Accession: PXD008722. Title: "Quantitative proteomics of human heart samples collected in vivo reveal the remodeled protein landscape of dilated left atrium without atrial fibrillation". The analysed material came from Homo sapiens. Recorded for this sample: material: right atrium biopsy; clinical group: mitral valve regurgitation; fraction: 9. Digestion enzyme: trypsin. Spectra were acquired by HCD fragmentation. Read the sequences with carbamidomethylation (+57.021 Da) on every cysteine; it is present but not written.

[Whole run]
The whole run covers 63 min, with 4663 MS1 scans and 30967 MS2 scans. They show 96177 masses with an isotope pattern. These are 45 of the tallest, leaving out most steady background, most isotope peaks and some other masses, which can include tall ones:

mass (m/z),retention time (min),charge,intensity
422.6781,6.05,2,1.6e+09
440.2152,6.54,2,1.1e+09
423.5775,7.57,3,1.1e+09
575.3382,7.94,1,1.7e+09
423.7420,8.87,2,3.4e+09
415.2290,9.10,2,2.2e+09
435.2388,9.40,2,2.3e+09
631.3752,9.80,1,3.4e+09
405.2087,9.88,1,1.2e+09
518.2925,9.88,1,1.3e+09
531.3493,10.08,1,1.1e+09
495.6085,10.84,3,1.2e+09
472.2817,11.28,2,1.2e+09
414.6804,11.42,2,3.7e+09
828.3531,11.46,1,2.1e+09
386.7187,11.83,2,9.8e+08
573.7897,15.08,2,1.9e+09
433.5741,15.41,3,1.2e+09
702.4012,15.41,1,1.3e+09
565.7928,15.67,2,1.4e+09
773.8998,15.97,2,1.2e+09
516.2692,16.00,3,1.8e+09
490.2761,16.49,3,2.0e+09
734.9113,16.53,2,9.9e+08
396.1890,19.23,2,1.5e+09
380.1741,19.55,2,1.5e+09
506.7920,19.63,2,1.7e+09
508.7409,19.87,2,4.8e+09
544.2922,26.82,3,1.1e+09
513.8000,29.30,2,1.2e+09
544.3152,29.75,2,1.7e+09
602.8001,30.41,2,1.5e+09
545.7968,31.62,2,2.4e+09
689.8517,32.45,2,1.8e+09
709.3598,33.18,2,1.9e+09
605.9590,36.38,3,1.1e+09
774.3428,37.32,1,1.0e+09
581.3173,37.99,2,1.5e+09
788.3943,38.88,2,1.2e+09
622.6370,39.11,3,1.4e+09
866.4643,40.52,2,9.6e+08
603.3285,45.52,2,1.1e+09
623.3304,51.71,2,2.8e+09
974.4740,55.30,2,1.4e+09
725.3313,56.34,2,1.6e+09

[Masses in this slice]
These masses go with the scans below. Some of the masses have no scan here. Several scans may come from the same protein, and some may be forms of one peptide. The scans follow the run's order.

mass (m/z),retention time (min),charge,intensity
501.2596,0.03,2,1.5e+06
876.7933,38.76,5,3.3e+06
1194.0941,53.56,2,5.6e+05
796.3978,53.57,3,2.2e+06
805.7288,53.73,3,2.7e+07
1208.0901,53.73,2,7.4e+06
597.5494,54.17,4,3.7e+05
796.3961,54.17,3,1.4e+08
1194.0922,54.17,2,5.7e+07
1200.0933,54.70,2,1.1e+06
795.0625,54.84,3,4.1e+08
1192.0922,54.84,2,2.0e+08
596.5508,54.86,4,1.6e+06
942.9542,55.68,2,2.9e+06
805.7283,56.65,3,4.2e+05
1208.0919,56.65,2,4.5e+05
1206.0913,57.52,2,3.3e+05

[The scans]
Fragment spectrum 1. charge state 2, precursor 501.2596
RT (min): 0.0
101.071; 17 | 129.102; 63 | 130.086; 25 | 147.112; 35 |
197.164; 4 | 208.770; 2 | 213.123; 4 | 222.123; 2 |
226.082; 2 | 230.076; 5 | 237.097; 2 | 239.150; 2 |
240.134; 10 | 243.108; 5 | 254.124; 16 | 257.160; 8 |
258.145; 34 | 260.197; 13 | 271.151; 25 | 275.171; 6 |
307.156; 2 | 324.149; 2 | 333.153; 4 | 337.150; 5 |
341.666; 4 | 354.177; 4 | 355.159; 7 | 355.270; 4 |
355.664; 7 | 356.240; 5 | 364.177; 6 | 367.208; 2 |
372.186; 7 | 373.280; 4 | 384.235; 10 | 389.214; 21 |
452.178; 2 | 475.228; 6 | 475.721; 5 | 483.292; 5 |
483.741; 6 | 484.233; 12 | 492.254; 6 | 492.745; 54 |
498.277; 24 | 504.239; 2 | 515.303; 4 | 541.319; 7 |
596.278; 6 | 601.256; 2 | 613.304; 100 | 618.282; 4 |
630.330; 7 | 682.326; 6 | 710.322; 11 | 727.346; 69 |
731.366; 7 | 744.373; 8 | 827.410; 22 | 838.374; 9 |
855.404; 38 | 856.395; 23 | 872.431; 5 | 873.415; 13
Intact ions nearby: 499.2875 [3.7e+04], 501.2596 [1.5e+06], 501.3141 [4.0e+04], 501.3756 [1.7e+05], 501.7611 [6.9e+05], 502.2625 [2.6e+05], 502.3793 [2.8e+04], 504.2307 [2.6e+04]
Marked peaks:
101.071  Imm-Q
129.102  y1-H2O
130.086  y1-NH3
147.112  y1
230.076  int ND
243.108  int NQ
254.124  b2-NH3
257.160  y2-H2O
258.145  y2-NH3
271.151  b2
275.171  y2
307.156  b5 2+
355.664  b6-NH3 2+
356.240  a3
364.177  b6 2+
367.208  b3-NH3
372.186  y3-NH3
384.235  b3
389.214  y3
492.254  parent-H2O 2+
492.745  parent-NH3 2+
498.277  b4
504.239  y4
596.278  b5-NH3
601.256  y5-NH3
613.304  b5
618.282  y5
710.322  b6-NH3
727.346  b6
731.366  y6
827.410  a7
838.374  b7-NH3
855.404  b7
Peptide: NRINDNQK, very strong, 99%

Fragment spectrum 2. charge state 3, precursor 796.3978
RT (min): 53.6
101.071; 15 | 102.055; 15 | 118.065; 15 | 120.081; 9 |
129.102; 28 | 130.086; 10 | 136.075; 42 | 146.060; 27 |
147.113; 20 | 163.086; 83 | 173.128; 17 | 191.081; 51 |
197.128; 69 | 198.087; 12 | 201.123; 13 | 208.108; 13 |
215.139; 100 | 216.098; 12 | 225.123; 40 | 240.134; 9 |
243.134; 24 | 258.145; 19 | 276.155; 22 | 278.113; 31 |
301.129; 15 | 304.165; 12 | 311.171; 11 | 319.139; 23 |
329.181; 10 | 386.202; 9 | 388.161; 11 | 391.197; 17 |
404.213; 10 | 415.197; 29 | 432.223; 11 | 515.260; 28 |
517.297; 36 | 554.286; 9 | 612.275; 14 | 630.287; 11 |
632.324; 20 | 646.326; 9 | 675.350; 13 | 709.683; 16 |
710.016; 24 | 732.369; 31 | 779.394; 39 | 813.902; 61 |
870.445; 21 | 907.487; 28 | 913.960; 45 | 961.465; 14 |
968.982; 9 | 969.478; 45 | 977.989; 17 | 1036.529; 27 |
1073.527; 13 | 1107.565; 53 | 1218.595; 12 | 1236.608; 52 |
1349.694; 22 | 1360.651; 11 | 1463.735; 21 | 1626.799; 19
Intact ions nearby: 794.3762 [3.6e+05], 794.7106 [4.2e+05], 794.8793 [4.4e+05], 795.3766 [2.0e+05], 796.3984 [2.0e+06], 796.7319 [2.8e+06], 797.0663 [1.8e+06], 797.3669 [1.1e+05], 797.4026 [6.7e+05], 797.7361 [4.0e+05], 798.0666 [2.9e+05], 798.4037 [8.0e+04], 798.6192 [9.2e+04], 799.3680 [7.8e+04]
Marked peaks:
101.071  Imm-Q
102.055  a1
120.081  Imm-F
129.102  y1-H2O
130.086  y1-NH3
136.075  Imm-Y
147.113  y1
173.128  int SI-CO
198.087  int QS-H2O
201.123  int SI
215.139  a2
216.098  int QS
225.123  b2-H2O
243.134  b2
258.145  y2-H2O
276.155  y2
278.113  int YN
304.165  int LW[Trp->Kynurenin]
311.171  int QSI-H2O
319.139  int W[Trp->Kynurenin]Q
329.181  int QSI
386.202  y3-H2O
391.197  int IYN
404.213  y3
415.197  b3-H2O
432.223  int LW[Trp->Kynurenin]Q
517.297  y4
554.286  y9 2+
630.287  b5-H2O
632.324  y5
675.350  y11 2+
732.369  y12 2+
779.394  y6
813.902  y13 2+
870.445  y14 2+
907.487  y7
913.960  y15 2+
968.982  y16-H2O 2+
969.478  y16-NH3 2+
977.989  y16 2+
1036.529  y8
1107.565  y9
1218.595  y10-H2O
1236.608  y10
1349.694  y11
1463.735  y12
1626.799  y13
Peptide: ELW[Trp->Kynurenin]QSIYNLEAEKFDLQEK, strong, 90%

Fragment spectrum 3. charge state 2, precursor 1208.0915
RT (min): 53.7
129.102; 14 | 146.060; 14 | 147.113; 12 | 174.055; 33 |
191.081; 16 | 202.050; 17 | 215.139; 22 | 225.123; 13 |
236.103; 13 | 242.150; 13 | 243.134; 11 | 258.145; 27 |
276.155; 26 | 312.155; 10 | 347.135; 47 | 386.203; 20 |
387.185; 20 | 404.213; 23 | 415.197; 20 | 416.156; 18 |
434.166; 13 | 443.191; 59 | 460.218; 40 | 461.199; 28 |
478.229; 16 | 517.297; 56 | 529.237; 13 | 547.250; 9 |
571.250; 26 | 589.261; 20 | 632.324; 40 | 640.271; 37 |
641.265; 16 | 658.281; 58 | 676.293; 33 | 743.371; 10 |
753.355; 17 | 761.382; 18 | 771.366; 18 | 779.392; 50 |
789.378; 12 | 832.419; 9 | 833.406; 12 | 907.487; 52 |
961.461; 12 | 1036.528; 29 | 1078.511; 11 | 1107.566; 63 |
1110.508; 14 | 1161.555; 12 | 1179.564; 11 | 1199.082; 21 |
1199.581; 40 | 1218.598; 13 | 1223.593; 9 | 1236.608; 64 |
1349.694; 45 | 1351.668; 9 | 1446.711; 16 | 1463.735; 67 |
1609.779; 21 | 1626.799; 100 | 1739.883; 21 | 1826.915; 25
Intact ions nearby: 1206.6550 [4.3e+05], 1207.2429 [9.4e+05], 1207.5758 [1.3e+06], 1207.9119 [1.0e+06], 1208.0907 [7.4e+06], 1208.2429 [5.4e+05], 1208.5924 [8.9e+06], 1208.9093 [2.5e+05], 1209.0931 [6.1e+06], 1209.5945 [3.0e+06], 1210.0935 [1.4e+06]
Compared with scan 2, the neutral mass is about 28.00 Da heavier. Recurring here: that scan's y6, y7, y8, y9, y10, y11, y12 and y13.
Marked peaks:
129.102  y1-H2O
147.113  y1
215.139  a2
225.123  b2-H2O
242.150  int LQ
243.134  b2
258.145  y2-H2O
276.155  y2
347.135  int W[Dioxidation]Q
386.203  y3-H2O
387.185  y3-NH3
404.213  y3
416.156  int W[Dioxidation]QS-H2O
434.166  int W[Dioxidation]QS
443.191  b3-H2O
460.218  int LW[Dioxidation]Q
461.199  b3
478.229  int SIYN
517.297  y4
547.250  int LW[Dioxidation]QS
571.250  b4-H2O
589.261  b4
632.324  y5
658.281  b5-H2O
676.293  b5
761.382  y6-H2O
771.366  b6-H2O
779.392  y6
789.378  b6
907.487  y7
1036.528  y8
1078.511  y17-NH3 2+
1107.566  y9
1161.555  b9-H2O
1179.564  b9
1199.082  parent-H2O 2+
1199.581  parent-NH3 2+
1218.598  y10-H2O
1236.608  y10
1349.694  y11
1446.711  y12-NH3
1463.735  y12
1609.779  y13-NH3
1626.799  y13
1739.883  y14
1826.915  y15
Peptide: ELW[Dioxidation]QSIYNLEAEKFDLQEK, strong, 90%

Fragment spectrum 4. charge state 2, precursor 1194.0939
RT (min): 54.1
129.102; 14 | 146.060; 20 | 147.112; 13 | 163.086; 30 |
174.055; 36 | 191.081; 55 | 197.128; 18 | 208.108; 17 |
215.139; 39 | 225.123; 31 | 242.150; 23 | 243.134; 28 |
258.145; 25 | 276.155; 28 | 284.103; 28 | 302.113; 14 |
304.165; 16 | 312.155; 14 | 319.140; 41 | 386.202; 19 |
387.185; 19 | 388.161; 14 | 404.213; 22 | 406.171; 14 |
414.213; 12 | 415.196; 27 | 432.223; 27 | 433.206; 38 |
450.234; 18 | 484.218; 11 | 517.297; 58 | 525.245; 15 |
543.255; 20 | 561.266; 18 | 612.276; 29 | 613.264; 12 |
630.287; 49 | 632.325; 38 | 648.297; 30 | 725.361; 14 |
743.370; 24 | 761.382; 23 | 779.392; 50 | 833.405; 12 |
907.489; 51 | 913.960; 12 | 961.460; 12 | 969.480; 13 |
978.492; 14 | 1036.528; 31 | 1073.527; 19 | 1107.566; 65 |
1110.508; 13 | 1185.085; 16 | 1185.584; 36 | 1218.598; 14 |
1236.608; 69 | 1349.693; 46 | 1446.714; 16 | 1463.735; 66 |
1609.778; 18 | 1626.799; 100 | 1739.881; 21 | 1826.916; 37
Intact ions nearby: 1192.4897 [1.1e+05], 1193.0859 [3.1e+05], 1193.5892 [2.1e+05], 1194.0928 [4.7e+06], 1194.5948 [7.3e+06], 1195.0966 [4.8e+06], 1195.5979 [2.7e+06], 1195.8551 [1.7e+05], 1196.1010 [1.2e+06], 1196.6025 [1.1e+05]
The same neutral mass as scan 2, at another charge. Shared peaks include that scan's y7, y8, y9, y10, y11, y12, y13 and y15 2+.
Marked peaks:
129.102  y1-H2O
147.112  y1
215.139  a2
225.123  b2-H2O
242.150  int LQ
243.134  b2
258.145  y2-H2O
276.155  y2
304.165  int LW[Trp->Kynurenin]
319.140  int W[Trp->Kynurenin]Q
386.202  y3-H2O
387.185  y3-NH3
388.161  int W[Trp->Kynurenin]QS-H2O
404.213  y3
406.171  int W[Trp->Kynurenin]QS
415.196  b3-H2O
432.223  int LW[Trp->Kynurenin]Q
433.206  b3
517.297  y4
543.255  b4-H2O
561.266  b4
630.287  b5-H2O
632.325  y5
648.297  b5
743.370  b6-H2O
761.382  b6
779.392  y6
907.489  y7
913.960  y15 2+
969.480  y16-NH3 2+
1036.528  y8
1107.566  y9
1185.085  parent-H2O 2+
1185.584  parent-NH3 2+
1218.598  y10-H2O
1236.608  y10
1349.693  y11
1446.714  y12-NH3
1463.735  y12
1609.778  y13-NH3
1626.799  y13
1739.881  y14
1826.916  y15
Peptide: ELW[Trp->Kynurenin]QSIYNLEAEKFDLQEK, strong, 90%

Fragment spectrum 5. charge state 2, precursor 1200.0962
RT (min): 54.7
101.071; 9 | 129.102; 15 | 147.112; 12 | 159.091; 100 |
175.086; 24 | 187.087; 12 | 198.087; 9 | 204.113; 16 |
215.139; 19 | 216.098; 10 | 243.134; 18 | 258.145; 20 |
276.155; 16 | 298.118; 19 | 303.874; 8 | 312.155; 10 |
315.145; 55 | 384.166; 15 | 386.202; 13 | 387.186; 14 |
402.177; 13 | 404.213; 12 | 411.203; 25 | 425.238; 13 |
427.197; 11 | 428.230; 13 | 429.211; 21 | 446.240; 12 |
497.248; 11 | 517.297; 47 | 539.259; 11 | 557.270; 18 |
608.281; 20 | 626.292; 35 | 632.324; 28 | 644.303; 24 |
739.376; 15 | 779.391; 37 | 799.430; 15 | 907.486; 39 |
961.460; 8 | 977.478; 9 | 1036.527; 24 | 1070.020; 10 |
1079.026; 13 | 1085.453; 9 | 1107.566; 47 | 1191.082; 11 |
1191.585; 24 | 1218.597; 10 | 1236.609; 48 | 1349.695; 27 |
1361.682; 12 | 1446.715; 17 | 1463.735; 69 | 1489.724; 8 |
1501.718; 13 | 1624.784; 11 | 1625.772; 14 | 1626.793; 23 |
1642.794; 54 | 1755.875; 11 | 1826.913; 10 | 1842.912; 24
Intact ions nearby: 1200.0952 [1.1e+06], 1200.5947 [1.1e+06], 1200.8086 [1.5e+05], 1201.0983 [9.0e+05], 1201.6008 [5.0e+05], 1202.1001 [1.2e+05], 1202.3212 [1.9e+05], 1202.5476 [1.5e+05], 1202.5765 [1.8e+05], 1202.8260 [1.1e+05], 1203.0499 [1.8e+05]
Marked peaks: no assignments
Peptide: no reliable match

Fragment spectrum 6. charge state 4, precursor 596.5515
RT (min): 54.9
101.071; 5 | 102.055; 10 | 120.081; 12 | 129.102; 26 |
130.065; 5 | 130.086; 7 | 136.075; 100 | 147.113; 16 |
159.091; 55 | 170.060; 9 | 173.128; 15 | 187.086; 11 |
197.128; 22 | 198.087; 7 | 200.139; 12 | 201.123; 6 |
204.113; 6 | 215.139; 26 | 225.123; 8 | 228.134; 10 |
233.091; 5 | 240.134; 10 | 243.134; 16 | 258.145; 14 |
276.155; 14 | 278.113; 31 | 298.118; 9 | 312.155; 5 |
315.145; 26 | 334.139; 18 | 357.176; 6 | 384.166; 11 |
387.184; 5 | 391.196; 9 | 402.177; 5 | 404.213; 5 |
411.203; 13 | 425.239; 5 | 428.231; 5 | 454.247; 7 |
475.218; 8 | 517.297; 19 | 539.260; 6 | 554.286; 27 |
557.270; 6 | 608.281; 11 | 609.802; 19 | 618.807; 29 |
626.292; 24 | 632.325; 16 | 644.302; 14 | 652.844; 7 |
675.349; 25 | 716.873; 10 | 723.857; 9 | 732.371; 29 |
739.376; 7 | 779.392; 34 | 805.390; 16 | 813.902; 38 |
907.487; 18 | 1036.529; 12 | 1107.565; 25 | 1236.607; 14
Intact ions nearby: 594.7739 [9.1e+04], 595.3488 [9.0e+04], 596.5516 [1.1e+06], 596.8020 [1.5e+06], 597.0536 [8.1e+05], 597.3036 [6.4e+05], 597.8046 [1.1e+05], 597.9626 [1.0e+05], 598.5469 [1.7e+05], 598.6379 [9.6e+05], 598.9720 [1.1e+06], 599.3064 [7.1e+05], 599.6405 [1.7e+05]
Relative to scan 2, the neutral mass is about 3.99 Da lighter. The peaks in common include that scan's y7, y8, y9, y9 2+, y10, y11 2+, y12 2+ and y13 2+.
Marked peaks:
101.071  Imm-Q
102.055  a1
120.081  Imm-F
129.102  y1-H2O
130.086  y1-NH3
136.075  Imm-Y
147.113  y1
159.091  Imm-W
173.128  int SI-CO
200.139  int NL-CO
201.123  int SI
215.139  a2
225.123  b2-H2O
228.134  int NL
243.134  b2
258.145  y2-H2O
276.155  y2
278.113  int YN
315.145  int WQ
357.176  int NLE
384.166  int WQS-H2O
387.184  y3-NH3
391.196  int IYN
402.177  int WQS
404.213  y3
411.203  b3-H2O
428.231  int LWQ
454.247  y7 2+
517.297  y4
539.260  b4-H2O
554.286  y9 2+
557.270  b4
609.802  y10-H2O 2+
618.807  y10 2+
626.292  b5-H2O
632.325  y5
644.302  b5
675.349  y11 2+
723.857  y12-NH3 2+
732.371  y12 2+
739.376  b6-H2O
779.392  y6
805.390  y13-NH3 2+
813.902  y13 2+
907.487  y7
1036.529  y8
1107.565  y9
1236.607  y10
Peptide: ELWQSIYNLEAEKFDLQEK, very strong, 99%

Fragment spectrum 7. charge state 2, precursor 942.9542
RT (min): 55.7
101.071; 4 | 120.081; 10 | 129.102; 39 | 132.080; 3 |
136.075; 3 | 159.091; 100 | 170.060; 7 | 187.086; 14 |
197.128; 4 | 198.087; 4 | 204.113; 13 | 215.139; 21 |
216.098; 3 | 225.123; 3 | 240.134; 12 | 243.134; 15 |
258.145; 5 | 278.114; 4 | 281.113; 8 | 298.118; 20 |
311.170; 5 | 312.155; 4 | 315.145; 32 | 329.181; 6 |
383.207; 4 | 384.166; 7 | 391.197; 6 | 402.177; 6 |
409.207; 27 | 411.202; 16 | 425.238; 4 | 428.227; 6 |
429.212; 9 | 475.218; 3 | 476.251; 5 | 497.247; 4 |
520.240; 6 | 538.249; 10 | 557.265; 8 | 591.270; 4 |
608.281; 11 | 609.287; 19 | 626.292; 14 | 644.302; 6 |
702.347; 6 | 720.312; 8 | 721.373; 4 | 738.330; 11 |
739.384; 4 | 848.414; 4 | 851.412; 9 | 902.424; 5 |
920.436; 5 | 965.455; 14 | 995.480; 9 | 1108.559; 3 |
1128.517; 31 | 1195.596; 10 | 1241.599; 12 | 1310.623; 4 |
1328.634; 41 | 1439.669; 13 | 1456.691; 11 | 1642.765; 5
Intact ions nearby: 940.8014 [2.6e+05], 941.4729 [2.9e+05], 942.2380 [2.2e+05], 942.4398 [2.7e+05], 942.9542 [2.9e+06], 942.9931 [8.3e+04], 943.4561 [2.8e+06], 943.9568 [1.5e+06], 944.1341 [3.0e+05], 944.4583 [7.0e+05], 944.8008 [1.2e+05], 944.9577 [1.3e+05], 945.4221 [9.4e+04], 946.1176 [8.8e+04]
Against scan 6, the neutral mass is about 498.28 Da lighter. Shared peaks include that scan's b2, b4 and b5. Shifted by that mass: scan 6's y6 to 281.113 (y2 here), y7 to 409.207 (y3 here), y8 to 538.249 (y4 here), y9 to 609.287 (y5 here), y10 to 738.330 (y6 here).
Marked peaks:
101.071  Imm-Q
120.081  Imm-F
136.075  Imm-Y
159.091  Imm-W
198.087  int QS-H2O
215.139  a2
216.098  int QS
225.123  b2-H2O
240.134  int EK-H2O
243.134  b2
258.145  int EK
278.114  int YN
281.113  y2
311.170  int QSI-H2O
315.145  int WQ
329.181  int QSI
384.166  int WQS-H2O
391.197  y3-H2O
402.177  int WQS
409.207  y3
411.202  b3-H2O
428.227  int LWQ
429.212  b3
476.251  int AEKF
520.240  y4-H2O
538.249  y4
557.265  b4
591.270  y5-H2O
609.287  y5
626.292  b5-H2O
644.302  b5
720.312  y6-H2O
738.330  y6
851.412  y7
965.455  y8
1128.517  y9
1241.599  y10
1310.623  y11-H2O
1328.634  y11
1439.669  y12-NH3
1456.691  y12
1642.765  y13
Peptide: ELWQSIYNLEAEKFD, very strong, 99%

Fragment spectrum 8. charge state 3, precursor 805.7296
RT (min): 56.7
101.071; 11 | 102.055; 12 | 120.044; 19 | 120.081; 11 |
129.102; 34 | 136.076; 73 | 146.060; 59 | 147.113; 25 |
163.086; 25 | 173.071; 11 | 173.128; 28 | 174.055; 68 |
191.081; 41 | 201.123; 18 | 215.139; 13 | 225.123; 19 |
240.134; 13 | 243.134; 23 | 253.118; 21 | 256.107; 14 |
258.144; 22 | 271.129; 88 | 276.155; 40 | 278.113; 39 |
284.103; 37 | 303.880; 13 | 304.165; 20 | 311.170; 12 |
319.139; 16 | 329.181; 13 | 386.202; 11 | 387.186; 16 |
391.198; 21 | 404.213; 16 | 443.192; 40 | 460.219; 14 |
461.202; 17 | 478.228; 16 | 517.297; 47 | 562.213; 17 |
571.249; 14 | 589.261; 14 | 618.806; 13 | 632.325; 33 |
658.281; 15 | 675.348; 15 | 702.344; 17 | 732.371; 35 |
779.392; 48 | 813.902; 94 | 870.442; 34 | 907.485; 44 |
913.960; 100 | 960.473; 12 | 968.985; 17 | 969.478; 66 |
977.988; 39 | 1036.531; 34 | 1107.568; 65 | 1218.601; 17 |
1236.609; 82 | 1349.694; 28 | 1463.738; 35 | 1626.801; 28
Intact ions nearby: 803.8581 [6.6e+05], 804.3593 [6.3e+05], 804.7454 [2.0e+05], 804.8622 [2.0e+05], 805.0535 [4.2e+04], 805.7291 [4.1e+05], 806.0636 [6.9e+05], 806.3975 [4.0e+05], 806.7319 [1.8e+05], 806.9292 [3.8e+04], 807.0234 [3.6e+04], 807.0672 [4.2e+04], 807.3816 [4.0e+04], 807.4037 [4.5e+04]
The same neutral mass as scan 3, in a different charge state, but 3 min later. The peaks in common include scan 3's y6, y7, y8, y9, y10, y11, y12 and y13.
Marked peaks:
101.071  Imm-Q
102.055  a1
120.081  Imm-F
129.102  y1-H2O
136.076  Imm-Y
147.113  y1
173.128  int SI-CO
201.123  int SI
215.139  a2
225.123  b2-H2O
243.134  b2
258.144  y2-H2O
276.155  y2
278.113  int YN
311.170  int QSI-H2O
329.181  int QSI
386.202  y3-H2O
387.186  y3-NH3
391.198  int IYN
404.213  y3
443.192  b3-H2O
460.219  int LW[Dioxidation]Q
461.202  b3
478.228  int SIYN
517.297  y4
571.249  b4-H2O
589.261  b4
618.806  y10 2+
632.325  y5
658.281  b5-H2O
675.348  y11 2+
732.371  y12 2+
779.392  y6
813.902  y13 2+
870.442  y14 2+
907.485  y7
913.960  y15 2+
968.985  y16-H2O 2+
969.478  y16-NH3 2+
977.988  y16 2+
1036.531  y8
1107.568  y9
1218.601  y10-H2O
1236.609  y10
1349.694  y11
1463.738  y12
1626.801  y13
Peptide: ELW[Dioxidation]QSIYNLEAEKFDLQEK, strong, 90%

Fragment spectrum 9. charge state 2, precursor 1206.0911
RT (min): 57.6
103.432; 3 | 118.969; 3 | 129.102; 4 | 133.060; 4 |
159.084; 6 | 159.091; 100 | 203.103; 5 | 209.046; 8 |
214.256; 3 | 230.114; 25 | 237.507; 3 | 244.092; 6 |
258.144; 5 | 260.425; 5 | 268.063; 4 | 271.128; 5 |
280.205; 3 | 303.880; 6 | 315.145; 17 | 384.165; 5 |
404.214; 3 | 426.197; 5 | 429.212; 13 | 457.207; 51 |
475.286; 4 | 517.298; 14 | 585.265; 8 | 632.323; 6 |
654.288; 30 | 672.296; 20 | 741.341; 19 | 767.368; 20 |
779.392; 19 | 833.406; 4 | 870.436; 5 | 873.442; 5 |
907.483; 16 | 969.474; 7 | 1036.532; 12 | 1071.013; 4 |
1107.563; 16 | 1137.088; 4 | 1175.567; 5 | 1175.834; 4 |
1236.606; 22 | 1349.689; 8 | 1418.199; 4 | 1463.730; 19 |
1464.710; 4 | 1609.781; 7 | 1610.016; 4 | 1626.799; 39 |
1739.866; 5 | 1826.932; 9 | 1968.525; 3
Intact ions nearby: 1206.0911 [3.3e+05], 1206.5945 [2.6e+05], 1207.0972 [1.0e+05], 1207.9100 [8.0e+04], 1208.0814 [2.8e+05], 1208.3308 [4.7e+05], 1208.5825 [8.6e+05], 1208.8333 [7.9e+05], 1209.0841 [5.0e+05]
Compared with scan 6, this peptide measures about 27.99 Da heavier. The peaks in common include scan 6's y3, y4, y5, y6, y7, y8, y9 and y10. Shifted by that mass: that scan's b2 to 271.128, b4 to 585.265, b5 to 672.296.
Marked peaks:
129.102  y1-H2O
159.091  Imm-W
258.144  y2-H2O
271.128  b2
315.145  int WQ
404.214  y3
429.212  a3
457.207  b3
517.298  y4
585.265  b4
632.323  y5
654.288  b5-H2O
672.296  b5
767.368  b6-H2O
779.392  y6
870.436  y14 2+
907.483  y7
969.474  y16-NH3 2+
1036.532  y8
1107.563  y9
1175.567  b9
1236.606  y10
1349.689  y11
1463.730  y12
1609.781  y13-NH3
1626.799  y13
1739.866  y14
Peptide: [Formyl]-ELWQSIYNLEAEKFDLQEK, strong, 90%

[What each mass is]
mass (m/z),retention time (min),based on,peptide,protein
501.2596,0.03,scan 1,NRINDNQK,TNNT2
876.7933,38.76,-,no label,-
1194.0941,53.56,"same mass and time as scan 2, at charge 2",ELW[Trp->Kynurenin]QSIYNLEAEKFDLQEK,TNNT2
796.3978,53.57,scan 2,ELW[Trp->Kynurenin]QSIYNLEAEKFDLQEK,TNNT2
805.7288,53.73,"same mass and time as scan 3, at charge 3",ELW[Dioxidation]QSIYNLEAEKFDLQEK,TNNT2
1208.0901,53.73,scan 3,ELW[Dioxidation]QSIYNLEAEKFDLQEK,TNNT2
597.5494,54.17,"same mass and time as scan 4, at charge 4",ELW[Trp->Kynurenin]QSIYNLEAEKFDLQEK,TNNT2
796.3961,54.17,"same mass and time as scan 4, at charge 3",ELW[Trp->Kynurenin]QSIYNLEAEKFDLQEK,TNNT2
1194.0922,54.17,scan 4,ELW[Trp->Kynurenin]QSIYNLEAEKFDLQEK,TNNT2
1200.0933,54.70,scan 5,no label,-
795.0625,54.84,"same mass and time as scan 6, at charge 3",ELWQSIYNLEAEKFDLQEK,TNNT2
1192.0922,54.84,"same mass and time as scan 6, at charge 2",ELWQSIYNLEAEKFDLQEK,TNNT2
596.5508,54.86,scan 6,ELWQSIYNLEAEKFDLQEK,TNNT2
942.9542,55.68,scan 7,ELWQSIYNLEAEKFD,TNNT2
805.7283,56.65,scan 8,ELW[Dioxidation]QSIYNLEAEKFDLQEK,TNNT2
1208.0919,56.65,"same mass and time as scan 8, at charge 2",ELW[Dioxidation]QSIYNLEAEKFDLQEK,TNNT2
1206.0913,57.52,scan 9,[Formyl]-ELWQSIYNLEAEKFDLQEK,TNNT2

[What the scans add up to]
- Scans 1, 2, 3, 4, 6, 7, 8 and 9: 3 peptides of Troponin T, cardiac muscle (TNNT2, P45379). These scans cover residues 245-263 and 276-283 of its 298 residues.